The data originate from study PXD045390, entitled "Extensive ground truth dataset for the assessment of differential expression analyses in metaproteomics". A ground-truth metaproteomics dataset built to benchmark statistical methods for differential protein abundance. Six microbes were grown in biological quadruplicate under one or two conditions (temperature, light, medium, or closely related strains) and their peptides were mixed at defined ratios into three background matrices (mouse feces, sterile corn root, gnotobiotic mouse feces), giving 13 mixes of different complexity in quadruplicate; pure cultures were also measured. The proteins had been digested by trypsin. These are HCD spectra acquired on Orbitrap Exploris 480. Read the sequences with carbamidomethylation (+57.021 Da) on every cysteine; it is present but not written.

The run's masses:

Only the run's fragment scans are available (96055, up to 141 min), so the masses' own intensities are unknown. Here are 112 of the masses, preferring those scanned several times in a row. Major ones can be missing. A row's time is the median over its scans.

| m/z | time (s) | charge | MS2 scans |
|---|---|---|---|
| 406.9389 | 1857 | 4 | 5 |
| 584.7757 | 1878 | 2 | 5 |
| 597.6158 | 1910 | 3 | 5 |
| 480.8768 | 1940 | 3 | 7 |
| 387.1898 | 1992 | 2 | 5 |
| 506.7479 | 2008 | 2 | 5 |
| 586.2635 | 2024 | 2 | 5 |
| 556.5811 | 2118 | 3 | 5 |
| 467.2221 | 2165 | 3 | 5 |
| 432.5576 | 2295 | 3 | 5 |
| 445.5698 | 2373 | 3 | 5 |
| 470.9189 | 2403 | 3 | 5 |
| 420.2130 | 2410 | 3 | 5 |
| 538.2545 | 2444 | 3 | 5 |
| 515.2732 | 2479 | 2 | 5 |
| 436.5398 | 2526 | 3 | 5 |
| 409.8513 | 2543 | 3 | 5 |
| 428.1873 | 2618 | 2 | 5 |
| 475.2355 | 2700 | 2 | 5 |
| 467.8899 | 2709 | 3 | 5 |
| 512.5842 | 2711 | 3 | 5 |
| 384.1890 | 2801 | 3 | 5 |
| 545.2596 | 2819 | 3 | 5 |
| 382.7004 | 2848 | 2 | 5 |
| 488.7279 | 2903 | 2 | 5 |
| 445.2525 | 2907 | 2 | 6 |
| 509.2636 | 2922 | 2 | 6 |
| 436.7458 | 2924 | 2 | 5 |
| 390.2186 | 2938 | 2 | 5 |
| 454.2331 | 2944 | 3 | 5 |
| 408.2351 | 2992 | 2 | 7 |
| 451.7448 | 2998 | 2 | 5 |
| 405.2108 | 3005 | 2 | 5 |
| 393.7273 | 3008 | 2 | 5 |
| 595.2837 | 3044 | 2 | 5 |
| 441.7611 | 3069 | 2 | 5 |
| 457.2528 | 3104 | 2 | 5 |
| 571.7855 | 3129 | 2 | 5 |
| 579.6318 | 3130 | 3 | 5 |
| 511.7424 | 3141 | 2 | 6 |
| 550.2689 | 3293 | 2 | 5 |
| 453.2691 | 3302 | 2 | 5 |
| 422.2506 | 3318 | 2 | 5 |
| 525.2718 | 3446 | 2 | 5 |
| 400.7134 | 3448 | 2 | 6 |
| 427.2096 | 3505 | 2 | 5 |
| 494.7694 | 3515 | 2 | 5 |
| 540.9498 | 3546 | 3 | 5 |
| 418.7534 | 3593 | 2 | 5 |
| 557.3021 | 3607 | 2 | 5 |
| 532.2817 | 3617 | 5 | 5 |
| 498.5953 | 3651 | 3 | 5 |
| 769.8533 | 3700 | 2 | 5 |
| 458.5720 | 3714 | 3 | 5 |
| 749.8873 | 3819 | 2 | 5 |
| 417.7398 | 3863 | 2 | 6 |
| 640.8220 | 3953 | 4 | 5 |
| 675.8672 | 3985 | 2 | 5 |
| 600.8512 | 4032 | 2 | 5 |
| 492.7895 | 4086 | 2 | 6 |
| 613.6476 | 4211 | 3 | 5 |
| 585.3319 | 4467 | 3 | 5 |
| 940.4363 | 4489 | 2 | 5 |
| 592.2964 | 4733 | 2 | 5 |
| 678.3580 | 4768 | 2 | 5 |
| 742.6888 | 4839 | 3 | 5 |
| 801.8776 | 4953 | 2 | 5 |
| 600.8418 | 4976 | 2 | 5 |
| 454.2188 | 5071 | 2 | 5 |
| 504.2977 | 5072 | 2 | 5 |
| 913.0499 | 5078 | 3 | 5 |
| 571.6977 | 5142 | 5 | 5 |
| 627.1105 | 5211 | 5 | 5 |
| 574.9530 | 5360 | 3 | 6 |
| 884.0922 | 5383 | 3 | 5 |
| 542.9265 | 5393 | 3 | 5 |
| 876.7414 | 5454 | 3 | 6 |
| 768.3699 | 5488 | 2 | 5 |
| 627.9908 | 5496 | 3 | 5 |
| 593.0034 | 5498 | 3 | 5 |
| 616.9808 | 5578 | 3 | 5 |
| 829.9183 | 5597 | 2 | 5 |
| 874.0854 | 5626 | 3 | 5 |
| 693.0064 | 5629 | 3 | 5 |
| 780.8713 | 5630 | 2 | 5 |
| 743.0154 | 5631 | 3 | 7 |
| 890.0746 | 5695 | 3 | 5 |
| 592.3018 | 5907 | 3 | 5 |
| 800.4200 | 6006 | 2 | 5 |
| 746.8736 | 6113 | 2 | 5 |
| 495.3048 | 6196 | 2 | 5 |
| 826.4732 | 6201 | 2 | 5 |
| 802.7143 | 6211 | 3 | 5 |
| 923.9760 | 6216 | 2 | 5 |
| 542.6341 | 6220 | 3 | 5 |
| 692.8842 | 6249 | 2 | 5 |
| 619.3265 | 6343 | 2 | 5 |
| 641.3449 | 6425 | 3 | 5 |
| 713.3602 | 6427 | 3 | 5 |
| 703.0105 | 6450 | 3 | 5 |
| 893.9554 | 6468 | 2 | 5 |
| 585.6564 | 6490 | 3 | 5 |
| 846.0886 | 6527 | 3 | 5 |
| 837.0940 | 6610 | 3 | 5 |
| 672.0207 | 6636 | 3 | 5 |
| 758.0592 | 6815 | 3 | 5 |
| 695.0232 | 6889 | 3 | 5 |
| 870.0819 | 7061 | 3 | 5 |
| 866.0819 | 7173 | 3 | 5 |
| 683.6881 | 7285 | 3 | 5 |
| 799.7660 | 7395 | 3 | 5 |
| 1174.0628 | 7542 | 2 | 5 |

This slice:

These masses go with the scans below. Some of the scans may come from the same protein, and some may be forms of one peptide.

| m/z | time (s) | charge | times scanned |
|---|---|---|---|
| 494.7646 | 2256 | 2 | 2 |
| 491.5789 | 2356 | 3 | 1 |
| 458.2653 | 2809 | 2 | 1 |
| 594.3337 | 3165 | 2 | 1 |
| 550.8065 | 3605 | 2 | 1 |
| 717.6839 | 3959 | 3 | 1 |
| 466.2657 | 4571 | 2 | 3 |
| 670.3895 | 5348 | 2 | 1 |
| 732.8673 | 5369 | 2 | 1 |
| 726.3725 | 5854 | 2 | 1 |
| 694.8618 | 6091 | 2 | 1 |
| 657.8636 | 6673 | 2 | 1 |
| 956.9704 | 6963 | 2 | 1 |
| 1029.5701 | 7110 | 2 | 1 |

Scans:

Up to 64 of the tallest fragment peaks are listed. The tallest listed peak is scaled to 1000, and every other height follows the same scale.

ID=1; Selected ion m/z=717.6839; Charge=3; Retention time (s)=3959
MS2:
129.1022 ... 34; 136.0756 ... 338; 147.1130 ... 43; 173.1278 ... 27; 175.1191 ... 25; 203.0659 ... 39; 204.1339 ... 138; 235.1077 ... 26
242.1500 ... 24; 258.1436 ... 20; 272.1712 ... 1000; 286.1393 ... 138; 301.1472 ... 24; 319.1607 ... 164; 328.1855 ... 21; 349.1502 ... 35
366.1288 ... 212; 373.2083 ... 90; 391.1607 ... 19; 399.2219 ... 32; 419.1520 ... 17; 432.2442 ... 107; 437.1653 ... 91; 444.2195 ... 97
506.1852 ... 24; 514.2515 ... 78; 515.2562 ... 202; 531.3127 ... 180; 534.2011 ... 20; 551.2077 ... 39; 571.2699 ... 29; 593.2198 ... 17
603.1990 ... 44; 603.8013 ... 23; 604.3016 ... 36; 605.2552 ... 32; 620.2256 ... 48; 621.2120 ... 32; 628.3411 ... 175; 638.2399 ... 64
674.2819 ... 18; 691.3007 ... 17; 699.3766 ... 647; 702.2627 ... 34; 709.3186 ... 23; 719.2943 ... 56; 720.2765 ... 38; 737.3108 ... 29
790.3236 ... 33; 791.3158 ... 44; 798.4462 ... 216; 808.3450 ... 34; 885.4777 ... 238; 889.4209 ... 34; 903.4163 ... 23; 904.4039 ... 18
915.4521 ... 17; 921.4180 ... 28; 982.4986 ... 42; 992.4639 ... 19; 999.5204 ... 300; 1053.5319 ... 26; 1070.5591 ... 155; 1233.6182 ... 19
Fragment matches: y_1 +K (147.11); y_3 +PE (373.21); b_3 +GAL (242.15); b_15^2+ (889.42); y_1-H2O (129.10); y_2-H2O (258.14); y_7-NH3^2+ (444.22); immonium Y (136.08)
ID: GALYHYADNLQRPYDPEK picked at isotope +1
Reliability: long shot, 25%
Runners-up: another sequence or form (likely, 75%)

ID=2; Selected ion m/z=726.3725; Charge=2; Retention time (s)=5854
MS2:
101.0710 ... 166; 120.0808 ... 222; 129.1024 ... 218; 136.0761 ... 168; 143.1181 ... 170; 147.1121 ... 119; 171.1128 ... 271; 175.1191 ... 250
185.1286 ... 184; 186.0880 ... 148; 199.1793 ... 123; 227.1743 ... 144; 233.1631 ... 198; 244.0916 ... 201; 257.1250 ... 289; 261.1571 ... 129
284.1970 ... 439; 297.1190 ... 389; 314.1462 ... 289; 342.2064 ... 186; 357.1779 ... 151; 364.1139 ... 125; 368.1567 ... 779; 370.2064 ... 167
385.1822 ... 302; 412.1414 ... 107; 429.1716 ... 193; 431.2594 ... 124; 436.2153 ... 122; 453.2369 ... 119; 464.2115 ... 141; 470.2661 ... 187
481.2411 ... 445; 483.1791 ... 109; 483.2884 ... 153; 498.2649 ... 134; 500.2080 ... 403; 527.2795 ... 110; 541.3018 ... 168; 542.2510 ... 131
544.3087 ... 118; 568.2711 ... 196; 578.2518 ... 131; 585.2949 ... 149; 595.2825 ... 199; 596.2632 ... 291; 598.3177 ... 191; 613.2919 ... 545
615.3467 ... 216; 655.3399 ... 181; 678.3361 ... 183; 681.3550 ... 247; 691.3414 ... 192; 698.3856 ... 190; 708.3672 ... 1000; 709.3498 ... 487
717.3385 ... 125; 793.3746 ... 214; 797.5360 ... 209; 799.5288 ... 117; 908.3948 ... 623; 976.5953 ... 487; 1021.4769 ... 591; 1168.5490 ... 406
Fragment matches: y_1 +K (147.11); y_7 (678.34); y_8 +D (793.37); y_9 +D (908.39); y_10 +L (1021.48); y_11 +F (1168.55); b_2 +GL (171.11); b_3 +L (284.20); b_4 +F (431.26); y_1-H2O (129.10); a_2 (143.12); immonium Q (101.07); immonium F (120.08)
ID: GLLFLDDGTSAQSK
Reliability: near certain, 99%

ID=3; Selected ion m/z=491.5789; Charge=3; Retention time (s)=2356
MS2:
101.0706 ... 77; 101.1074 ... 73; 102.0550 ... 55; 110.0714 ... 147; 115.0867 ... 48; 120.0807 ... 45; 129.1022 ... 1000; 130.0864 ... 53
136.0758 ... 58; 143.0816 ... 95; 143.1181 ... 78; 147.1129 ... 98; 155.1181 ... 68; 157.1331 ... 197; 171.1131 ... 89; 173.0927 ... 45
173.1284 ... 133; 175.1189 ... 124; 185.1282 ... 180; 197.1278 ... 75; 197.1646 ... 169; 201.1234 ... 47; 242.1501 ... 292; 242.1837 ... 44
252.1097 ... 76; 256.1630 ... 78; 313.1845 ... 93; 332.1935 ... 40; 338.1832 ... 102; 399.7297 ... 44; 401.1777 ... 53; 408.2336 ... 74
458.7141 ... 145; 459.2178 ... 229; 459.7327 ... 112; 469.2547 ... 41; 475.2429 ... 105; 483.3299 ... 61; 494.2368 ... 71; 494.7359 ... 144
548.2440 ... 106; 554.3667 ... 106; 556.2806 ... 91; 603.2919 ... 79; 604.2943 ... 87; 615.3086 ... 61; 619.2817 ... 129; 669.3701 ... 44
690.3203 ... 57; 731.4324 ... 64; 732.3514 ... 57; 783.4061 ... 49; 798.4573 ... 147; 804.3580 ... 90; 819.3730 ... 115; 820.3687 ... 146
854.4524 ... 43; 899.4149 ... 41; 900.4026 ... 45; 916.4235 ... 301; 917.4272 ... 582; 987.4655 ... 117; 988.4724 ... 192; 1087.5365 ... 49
Fragment matches: y_1 +K (147.11); y_3 +GQ (332.19); y_4 +H (469.25); y_5 +S (556.28); y_6 +L (669.37); y_7 +N (783.41); y_8 +A (854.45); b_3 +RDE (401.18); b_4 +F (548.24); b_5 +A (619.28); b_6 +A (690.32); b_7 +N (804.36); y_1-H2O (129.10); y_1-NH3 (130.09); b_9-NH3 (987.47); b_9-NH3^2+ (494.24); immonium Q (101.07); immonium K (101.11); immonium E (102.06); immonium H (110.07); immonium F (120.08)
ID: RDEFAANLSHGQK
Reliability: near certain, 99%
Apparently also in the isolation window: KIAAVAPSEQHYR, charge 3, m/z 490.60; its peaks: y_1 (175.12); y_2 (338.18); y_3 (475.24); b_5 (483.33); b_6 (554.37); y_6 (819.37); y_7 (916.42)

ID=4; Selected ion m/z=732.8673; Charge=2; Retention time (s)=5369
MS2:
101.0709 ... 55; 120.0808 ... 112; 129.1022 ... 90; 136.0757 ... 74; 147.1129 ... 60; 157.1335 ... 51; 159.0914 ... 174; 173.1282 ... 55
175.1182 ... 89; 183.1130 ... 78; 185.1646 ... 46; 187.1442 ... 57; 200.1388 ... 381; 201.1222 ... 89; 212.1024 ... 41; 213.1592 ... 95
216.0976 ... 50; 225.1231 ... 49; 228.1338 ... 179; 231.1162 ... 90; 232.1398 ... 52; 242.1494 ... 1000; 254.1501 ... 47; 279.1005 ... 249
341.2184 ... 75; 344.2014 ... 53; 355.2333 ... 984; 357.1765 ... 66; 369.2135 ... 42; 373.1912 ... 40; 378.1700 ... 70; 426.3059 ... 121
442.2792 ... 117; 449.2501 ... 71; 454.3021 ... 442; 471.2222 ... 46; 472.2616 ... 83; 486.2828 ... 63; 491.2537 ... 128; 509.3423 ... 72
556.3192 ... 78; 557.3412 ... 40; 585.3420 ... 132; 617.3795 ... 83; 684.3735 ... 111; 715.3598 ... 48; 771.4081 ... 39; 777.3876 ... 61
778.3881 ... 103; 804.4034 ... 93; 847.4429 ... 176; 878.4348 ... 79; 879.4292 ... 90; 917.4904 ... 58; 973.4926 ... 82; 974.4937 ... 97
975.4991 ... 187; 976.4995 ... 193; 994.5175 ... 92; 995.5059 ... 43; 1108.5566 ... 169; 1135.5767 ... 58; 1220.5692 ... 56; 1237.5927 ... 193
Fragment matches: y_1 +R (175.12); y_2 +G (232.14); y_4 +PL (442.28); y_5 +N (556.32); y_6 +Q (684.37); y_7 +Y (847.44); y_8 +F (994.52); y_9 +N (1108.56); y_10 +E (1237.59); b_2 +NI (228.13); b_3 +E (357.18); b_4 +N (471.22); y_10-NH3 (1220.57); a_2 (200.14); immonium Q (101.07); immonium F (120.08); immonium Y (136.08)
ID: NIENFYQNPLGR
Reliability: near certain, 99%

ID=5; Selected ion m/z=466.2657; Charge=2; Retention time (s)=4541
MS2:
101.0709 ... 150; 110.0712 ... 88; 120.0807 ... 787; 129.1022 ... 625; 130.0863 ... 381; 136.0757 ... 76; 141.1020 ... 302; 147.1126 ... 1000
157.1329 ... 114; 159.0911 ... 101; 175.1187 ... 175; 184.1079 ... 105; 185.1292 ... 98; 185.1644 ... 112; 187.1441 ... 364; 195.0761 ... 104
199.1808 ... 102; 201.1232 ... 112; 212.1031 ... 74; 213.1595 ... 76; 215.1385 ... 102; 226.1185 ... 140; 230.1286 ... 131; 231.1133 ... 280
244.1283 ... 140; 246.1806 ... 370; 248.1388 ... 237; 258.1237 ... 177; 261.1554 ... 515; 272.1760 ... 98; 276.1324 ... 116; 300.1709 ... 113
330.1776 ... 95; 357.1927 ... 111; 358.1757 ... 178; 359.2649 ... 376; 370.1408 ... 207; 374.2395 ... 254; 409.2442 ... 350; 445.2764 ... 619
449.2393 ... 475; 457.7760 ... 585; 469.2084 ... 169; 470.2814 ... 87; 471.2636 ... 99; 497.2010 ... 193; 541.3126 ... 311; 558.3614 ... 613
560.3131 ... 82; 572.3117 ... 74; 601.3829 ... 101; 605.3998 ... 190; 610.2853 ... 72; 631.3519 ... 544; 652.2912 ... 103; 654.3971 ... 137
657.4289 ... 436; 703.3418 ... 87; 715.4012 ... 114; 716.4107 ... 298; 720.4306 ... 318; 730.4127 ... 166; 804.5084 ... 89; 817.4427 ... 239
Fragment matches: y_1 +K (147.11); y_2 +V (246.18); y_3 +L (359.26); y_5 +FV (605.40); y_6 +D (720.43); y_7^2+ +P (409.24); b_2 +NP (212.10); y_1-H2O (129.10); y_1-NH3 (130.09); b_2-NH3 (195.08); a_2 (184.11); internal PDFVL (572.31); immonium F (120.08)
ID: NPDFVLVK
Reliability: near certain, 99%

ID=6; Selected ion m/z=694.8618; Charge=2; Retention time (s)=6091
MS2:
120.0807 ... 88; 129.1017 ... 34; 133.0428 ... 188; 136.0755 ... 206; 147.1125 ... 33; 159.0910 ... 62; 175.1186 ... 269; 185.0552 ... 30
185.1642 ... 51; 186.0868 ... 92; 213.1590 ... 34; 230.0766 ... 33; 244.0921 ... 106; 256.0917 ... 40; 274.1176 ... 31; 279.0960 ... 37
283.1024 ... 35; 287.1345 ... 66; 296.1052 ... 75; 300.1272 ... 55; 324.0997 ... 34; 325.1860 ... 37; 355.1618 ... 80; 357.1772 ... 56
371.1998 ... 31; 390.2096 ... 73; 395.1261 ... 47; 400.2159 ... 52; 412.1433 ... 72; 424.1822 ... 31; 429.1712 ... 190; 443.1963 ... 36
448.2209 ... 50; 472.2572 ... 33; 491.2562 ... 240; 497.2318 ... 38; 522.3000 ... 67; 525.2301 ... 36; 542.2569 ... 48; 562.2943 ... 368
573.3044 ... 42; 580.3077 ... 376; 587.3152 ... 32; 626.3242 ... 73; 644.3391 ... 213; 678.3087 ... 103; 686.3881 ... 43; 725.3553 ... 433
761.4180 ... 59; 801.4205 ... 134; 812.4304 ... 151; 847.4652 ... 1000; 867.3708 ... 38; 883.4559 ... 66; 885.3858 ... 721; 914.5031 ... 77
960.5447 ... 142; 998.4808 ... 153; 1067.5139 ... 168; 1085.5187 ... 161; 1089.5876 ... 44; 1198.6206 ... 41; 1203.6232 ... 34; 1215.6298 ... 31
Fragment matches: y_1 +R (175.12); y_4 +SFI (522.30); y_7 +PLD (847.47); y_8 +I (960.54); y_9 +E (1089.59); y_10 +N (1203.62); b_2 +AN (186.09); b_3 +N (300.13); b_4 +E (429.17); b_5 +I (542.26); y_8-NH3^2+ (472.26); b_3-NH3 (283.10); b_4-NH3 (412.14); b_5-NH3 (525.23); internal NEI (357.18); immonium F (120.08)
ID: ANNEIPLDSFIR
Reliability: near certain, 99%

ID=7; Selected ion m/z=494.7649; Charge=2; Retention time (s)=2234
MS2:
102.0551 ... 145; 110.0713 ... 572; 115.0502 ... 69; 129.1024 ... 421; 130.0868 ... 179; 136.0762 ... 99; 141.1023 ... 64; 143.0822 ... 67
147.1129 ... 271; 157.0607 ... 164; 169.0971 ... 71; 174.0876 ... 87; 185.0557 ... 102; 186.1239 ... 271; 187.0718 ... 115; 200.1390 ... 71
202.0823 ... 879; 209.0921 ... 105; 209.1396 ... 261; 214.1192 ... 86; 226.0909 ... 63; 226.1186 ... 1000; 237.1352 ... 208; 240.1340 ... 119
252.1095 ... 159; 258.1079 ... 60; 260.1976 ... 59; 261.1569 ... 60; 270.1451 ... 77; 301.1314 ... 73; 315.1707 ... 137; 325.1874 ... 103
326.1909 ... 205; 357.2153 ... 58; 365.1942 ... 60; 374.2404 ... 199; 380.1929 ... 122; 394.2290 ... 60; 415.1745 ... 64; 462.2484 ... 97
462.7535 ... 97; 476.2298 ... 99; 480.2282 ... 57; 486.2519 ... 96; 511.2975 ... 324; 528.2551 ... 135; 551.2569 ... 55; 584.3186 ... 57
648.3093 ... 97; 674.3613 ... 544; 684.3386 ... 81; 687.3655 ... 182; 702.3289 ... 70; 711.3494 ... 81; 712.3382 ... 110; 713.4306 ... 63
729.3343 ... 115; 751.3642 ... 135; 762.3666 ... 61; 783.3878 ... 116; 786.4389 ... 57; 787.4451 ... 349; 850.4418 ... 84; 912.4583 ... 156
Fragment matches: y_1 +K (147.11); y_2 +I (260.20); y_3 +N (374.24); y_4 +H (511.30); y_5 +Y (674.36); y_6 +L (787.45); y_6^2+ (394.23); b_2 +SN (202.08); b_3 +L (315.17); b_6 +YHN (729.33); y_1-H2O (129.10); y_1-NH3 (130.09); y_3-NH3 (357.22); b_2-NH3 (185.06); a_2 (174.09); precursor-NH3^2+ (486.25); internal HN (252.11); internal YH (301.13); internal HNI (365.19); internal YHN (415.17); internal NLYH (528.26); immonium H (110.07); immonium Y (136.08)
ID: SNLYHNIK
Reliability: near certain, 99%

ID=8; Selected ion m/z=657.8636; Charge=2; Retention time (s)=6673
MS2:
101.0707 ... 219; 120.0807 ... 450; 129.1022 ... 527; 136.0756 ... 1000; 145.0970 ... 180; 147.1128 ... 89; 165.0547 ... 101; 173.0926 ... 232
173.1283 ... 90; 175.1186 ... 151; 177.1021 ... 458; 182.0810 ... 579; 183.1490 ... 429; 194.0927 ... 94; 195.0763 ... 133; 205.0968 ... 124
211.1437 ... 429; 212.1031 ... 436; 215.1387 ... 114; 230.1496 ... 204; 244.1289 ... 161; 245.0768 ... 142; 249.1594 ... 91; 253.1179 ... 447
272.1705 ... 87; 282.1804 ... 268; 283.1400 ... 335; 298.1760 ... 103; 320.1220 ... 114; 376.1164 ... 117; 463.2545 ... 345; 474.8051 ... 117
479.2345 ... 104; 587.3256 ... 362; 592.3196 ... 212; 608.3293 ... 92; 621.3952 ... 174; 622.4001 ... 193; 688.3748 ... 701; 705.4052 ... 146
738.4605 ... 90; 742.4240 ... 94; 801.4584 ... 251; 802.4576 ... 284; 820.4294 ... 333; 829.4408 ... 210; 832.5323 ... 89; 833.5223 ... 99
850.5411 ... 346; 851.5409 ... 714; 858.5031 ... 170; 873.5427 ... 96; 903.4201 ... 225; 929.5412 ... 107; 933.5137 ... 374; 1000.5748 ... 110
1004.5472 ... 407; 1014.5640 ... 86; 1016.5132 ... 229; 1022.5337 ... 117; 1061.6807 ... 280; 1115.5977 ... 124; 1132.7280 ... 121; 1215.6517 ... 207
Fragment matches: no assignments
ID: no peptide assigned

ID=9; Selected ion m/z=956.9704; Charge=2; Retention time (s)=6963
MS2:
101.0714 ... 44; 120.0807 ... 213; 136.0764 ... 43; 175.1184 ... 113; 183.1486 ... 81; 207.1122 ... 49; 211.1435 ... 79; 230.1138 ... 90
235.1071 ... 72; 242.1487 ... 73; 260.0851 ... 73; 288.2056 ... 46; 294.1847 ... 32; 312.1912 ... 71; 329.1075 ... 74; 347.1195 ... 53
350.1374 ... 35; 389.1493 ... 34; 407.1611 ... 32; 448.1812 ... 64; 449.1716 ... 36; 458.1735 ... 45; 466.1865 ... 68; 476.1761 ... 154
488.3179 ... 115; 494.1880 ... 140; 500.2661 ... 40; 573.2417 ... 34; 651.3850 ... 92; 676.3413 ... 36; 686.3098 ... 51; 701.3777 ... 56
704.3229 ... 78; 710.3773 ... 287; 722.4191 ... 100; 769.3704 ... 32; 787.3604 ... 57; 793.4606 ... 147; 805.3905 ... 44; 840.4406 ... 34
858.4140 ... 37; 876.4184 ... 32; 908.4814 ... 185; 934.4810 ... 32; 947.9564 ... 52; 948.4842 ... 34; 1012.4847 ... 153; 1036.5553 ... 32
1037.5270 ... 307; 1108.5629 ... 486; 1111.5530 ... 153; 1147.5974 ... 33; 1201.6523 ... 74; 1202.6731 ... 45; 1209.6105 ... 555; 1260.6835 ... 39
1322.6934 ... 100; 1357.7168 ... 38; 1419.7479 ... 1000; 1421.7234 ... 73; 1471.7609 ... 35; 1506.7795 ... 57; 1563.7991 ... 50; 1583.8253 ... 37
Fragment matches: y_1 +R (175.12); y_2 +L (288.21); y_4 +SL (488.32); y_5 +Y (651.39); y_6 +A (722.42); y_7 +A (793.46); y_8 +D (908.48); y_9 +E (1037.53); y_10 +A (1108.56); y_11 +T (1209.61); y_12 +L (1322.69); y_13 +P (1419.75); y_13^2+ (710.38); y_14 +S (1506.78); y_15 +G (1563.80); b_2 +FS (235.11); b_3 +D (350.14); b_4 +G (407.16); b_5 +S (494.19); b_7 +PL (704.32); b_9 +TA (876.42); y_13-H2O^2+ (701.38); b_4-H2O (389.15); b_5-H2O (476.18); b_7-H2O (686.31); b_8-H2O (787.36); a_2 (207.11); precursor-H2O^2+ (947.96); internal PL-CO (183.15); internal PL (211.14); internal SDG (260.09); internal PLT (312.19); internal SDGS (347.12); immonium F (120.08); immonium Y (136.08)
ID: FSDGSPLTAEDAAYSLLR
Reliability: near certain, 99%

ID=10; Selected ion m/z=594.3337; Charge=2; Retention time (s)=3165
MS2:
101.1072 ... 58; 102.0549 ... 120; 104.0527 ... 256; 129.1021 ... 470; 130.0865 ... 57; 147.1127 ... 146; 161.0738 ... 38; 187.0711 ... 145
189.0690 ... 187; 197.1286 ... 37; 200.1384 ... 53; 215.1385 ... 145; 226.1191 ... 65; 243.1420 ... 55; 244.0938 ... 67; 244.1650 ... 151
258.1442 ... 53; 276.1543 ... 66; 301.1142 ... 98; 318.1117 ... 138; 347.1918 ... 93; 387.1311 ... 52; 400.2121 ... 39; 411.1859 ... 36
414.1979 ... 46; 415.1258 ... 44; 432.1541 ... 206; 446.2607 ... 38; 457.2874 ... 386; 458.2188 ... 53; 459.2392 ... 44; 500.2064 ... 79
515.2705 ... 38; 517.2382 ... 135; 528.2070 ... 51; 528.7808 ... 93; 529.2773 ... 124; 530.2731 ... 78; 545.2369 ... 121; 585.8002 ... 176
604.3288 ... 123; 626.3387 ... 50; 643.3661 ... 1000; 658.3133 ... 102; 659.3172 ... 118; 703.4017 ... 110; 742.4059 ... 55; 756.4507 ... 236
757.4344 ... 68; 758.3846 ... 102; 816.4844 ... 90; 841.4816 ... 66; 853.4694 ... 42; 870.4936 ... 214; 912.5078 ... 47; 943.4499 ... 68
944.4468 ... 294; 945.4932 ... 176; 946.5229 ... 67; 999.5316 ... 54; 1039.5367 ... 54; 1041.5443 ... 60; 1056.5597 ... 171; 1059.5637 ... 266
Fragment matches: y_1 +K (147.11); y_6 (703.40); y_7 +I (816.48); y_9 +EN (1059.56); b_2 +KE (258.14); b_9 (1041.54); y_1-H2O (129.10); y_1-NH3 (130.09); y_8-H2O (912.51); a_1 (101.11); immonium E (102.05)
ID: KENIDIQSLK
Reliability: likely, 80%
Runners-up: another sequence or form (long shot, 20%)
Apparently also in the isolation window: MGENIWGRPK, charge 2, m/z 594.30; its peaks: b_2 (189.07); y_2 (244.17); b_3 (318.11); b_4 (432.15); y_4 (457.29); b_5 (545.24); y_5 (643.37); y_6 (756.45); y_7 (870.49); y_8 (999.53); y_9 (1056.56)

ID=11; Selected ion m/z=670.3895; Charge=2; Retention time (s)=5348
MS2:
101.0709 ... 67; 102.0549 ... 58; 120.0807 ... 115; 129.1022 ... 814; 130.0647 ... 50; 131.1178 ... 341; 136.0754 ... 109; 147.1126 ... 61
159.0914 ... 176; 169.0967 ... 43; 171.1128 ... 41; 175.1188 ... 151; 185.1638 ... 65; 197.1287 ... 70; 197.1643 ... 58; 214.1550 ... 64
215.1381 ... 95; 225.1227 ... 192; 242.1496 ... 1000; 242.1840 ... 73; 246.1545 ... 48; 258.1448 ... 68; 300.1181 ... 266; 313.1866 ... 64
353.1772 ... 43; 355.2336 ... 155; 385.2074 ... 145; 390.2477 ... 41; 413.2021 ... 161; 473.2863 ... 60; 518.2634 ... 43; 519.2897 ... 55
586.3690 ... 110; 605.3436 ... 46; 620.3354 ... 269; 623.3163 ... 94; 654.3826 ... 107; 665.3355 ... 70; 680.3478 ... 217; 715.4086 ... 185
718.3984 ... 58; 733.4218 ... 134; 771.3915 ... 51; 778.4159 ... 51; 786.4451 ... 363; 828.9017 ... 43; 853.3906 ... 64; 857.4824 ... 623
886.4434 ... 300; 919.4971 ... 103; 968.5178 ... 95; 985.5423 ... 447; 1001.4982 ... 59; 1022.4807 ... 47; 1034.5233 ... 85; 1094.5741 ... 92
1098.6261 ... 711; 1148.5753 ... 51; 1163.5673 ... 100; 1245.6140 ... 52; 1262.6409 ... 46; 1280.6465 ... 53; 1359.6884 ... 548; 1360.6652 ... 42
Fragment matches: y_1 +R (175.12); y_2 +A (246.15); y_4 +NL (473.29); y_5 +L (586.37); y_6 +E (715.41); y_7 +A (786.45); y_8 +A (857.48); y_9 +Q (985.54); y_10 +L (1098.63); b_2 +LQ (242.15); b_3 +L (355.23); y_9-NH3 (968.52); b_2-NH3 (225.12); a_2 (214.16); internal LQA (313.19); internal AAEL (385.21); immonium Q (101.07); immonium E (102.05)
ID: LQLQAAELNLAR
Reliability: near certain, 99%

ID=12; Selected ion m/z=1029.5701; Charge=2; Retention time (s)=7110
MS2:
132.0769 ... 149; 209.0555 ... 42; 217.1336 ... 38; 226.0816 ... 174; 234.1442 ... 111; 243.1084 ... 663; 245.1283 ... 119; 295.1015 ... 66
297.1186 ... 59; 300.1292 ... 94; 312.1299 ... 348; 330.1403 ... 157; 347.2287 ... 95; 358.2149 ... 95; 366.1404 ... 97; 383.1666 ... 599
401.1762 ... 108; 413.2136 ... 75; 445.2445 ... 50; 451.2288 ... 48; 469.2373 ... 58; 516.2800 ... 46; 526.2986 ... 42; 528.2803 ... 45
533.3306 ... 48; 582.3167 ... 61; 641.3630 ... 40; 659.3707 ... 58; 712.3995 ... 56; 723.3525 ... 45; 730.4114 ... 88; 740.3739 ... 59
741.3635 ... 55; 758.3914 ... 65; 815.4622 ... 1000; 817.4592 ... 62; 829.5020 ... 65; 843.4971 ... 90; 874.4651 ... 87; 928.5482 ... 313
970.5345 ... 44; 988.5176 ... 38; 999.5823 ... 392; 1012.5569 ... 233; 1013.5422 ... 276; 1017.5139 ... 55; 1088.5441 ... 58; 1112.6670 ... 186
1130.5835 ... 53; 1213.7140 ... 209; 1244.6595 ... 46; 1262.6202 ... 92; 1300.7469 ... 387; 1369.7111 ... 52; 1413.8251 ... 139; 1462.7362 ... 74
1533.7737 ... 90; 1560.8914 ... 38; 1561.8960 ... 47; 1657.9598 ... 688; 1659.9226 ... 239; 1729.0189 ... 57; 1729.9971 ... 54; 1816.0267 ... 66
Fragment matches: y_2 +SK (234.14); y_3 +I (347.23); y_5 +SV (533.33); y_8 +PNA (815.46); y_9 +L (928.55); y_10 +A (999.58); y_11 +L (1112.67); y_12 +T (1213.71); y_13 +S (1300.75); y_14 +L (1413.83); y_15 +F (1560.89); y_16 +P (1657.96); y_18 +SA (1816.03); b_2 +NQ (243.11); b_3 +S (330.14); b_4 +A (401.18); b_7 +PFL (758.39); b_11 (1130.58); b_2-NH3 (226.08); b_3-H2O (312.13); b_4-H2O (383.17); b_7-H2O (740.37); b_7-NH3 (741.36); internal PF-CO (217.13); internal PF (245.13); internal PFL (358.21); internal PFLS (445.24); internal PNASV (469.24); y_15 isotope (1561.90)
ID: NQSAPFLSTLALPNASVISK
Reliability: near certain, 99%
Apparently also in the isolation window: NNALIASLSSAVESVSGQSPK, charge 2, m/z 1030.04; its peaks: b_3 (300.13); b_4 (413.21); y_5 (516.28); b_5 (526.30); y_10 (1017.51); y_13 (1262.62); y_15 (1462.74); y_16 (1533.77)

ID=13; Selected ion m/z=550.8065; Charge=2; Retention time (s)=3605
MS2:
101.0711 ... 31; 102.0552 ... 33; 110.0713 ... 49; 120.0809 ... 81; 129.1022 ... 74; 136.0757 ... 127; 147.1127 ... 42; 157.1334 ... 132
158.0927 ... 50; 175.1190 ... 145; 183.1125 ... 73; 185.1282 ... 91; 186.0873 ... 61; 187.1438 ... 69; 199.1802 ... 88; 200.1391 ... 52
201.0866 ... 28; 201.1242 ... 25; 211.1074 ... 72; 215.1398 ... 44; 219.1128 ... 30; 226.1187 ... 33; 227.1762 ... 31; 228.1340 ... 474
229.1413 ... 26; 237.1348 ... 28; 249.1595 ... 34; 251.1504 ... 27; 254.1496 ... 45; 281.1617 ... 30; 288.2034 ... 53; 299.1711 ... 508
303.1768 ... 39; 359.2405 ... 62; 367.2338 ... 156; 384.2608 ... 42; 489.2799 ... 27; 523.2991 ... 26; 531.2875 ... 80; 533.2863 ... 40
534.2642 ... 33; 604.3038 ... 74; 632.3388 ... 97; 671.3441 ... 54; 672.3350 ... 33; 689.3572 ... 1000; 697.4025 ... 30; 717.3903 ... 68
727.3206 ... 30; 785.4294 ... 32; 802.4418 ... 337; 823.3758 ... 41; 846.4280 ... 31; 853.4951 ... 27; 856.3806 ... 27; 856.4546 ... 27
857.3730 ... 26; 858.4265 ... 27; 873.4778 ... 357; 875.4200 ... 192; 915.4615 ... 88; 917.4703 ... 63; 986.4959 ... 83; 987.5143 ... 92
Fragment matches: y_1 +R (175.12); y_2 +I (288.20); y_3 +A (359.24); y_5 +GD (531.29); y_6 +T (632.34); y_7 +G (689.36); y_8 +I (802.44); y_9 +A (873.48); y_10 +N (987.51); b_2 +LN (228.13); b_3 +A (299.17); y_1-NH3 (158.09); y_7-H2O (671.34); y_7-NH3 (672.34); y_9-NH3 (856.45); b_2-NH3 (211.11); b_3-H2O (281.16); a_2 (200.14); internal AI-CO (157.13); internal AI (185.13); internal NA (186.09)
ID: LNAIGTGDAIR
Reliability: near certain, 99%

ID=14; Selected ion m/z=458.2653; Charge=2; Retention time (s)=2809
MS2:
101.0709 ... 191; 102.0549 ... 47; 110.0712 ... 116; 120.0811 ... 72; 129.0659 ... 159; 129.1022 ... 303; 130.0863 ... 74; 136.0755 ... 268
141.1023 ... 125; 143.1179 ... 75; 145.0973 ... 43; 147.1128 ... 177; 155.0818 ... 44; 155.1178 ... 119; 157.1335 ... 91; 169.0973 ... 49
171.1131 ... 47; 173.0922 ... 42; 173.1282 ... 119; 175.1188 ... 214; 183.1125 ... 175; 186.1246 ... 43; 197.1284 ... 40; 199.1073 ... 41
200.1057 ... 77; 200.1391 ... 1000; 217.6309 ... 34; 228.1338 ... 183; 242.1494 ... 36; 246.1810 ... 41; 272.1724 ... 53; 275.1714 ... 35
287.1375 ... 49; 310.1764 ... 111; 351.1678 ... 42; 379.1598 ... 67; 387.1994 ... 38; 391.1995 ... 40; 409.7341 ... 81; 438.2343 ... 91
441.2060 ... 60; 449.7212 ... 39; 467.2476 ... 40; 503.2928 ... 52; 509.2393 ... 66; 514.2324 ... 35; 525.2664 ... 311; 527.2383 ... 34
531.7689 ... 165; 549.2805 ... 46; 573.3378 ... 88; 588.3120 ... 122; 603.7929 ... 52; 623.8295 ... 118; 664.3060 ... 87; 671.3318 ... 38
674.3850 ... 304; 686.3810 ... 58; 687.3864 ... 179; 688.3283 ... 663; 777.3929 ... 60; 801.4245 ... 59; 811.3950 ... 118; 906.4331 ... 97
Fragment matches: y_1 +K (147.11); y_2 +Q (275.17); y_5 +ANL (573.34); y_6 +T (674.39); b_2 +AG (129.07); b_3 +I (242.15); y_1-H2O (129.10); y_1-NH3 (130.09); a_2 (101.07)
ID: AGITANLQK
Reliability: very likely, 90%
Apparently also in the isolation window: NLYSGAYK, charge 2, m/z 458.23; its peaks: b_2 (228.13); y_2 (310.18); b_3 (391.20); y_4 (438.23); y_5 (525.27); y_6 (688.33)

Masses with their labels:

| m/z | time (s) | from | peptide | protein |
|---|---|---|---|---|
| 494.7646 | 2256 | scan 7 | SNLYHNIK | Transport protein (Q1ME68) |
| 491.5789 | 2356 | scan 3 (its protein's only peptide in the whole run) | RDEFAANLSHGQK | ATP-binding component of ABC transporter (Q1MCV2) (rests on one peptide) |
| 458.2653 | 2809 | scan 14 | AGITANLQK | ABC transporter component (Q1M925) |
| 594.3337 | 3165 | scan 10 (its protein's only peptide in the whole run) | KENIDIQSLK (uncertain) | ydjH, if the peptide is right (rests on one peptide) |
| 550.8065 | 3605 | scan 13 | LNAIGTGDAIR | Transport protein (Q1ME68) |
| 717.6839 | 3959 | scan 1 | GALYHYADNLQRPYDPEK picked at isotope +1 (only a guess) | ABC transporter component (Q1M925), if the peptide is right |
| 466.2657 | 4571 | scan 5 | NPDFVLVK | Transport protein (Q1ME68) |
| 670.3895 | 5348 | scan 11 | LQLQAAELNLAR | Transport protein (Q1ME68) |
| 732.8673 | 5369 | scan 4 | NIENFYQNPLGR | ABC transporter component (Q1M925) |
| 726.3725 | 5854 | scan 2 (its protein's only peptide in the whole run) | GLLFLDDGTSAQSK | Polysaccharide deacetylase protein (Q1MA64) (rests on one peptide) |
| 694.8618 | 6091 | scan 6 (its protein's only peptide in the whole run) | ANNEIPLDSFIR | kup2 (rests on one peptide) |
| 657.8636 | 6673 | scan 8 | unknown | - |
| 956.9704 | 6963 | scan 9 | FSDGSPLTAEDAAYSLLR | ABC transporter component (Q1M925) |
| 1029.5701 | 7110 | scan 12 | NQSAPFLSTLALPNASVISK | ABC transporter component (Q1M925) |

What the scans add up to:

- Scans 4, 9, 12 and 14: 4 peptides of ABC transporter component (pRL90185, Q1M925, Rhizobium johnstonii). These scans cover residues 98-115, 148-167, 374-382 and 484-495 of its 504 residues. Scan 1 may belong here too.
- Scans 5, 7, 11 and 13: 4 peptides of Transport protein (RL3270, Q1ME68, Rhizobium johnstonii). These scans cover residues 101-111, 166-173, 193-204 and 357-364 of its 402 residues.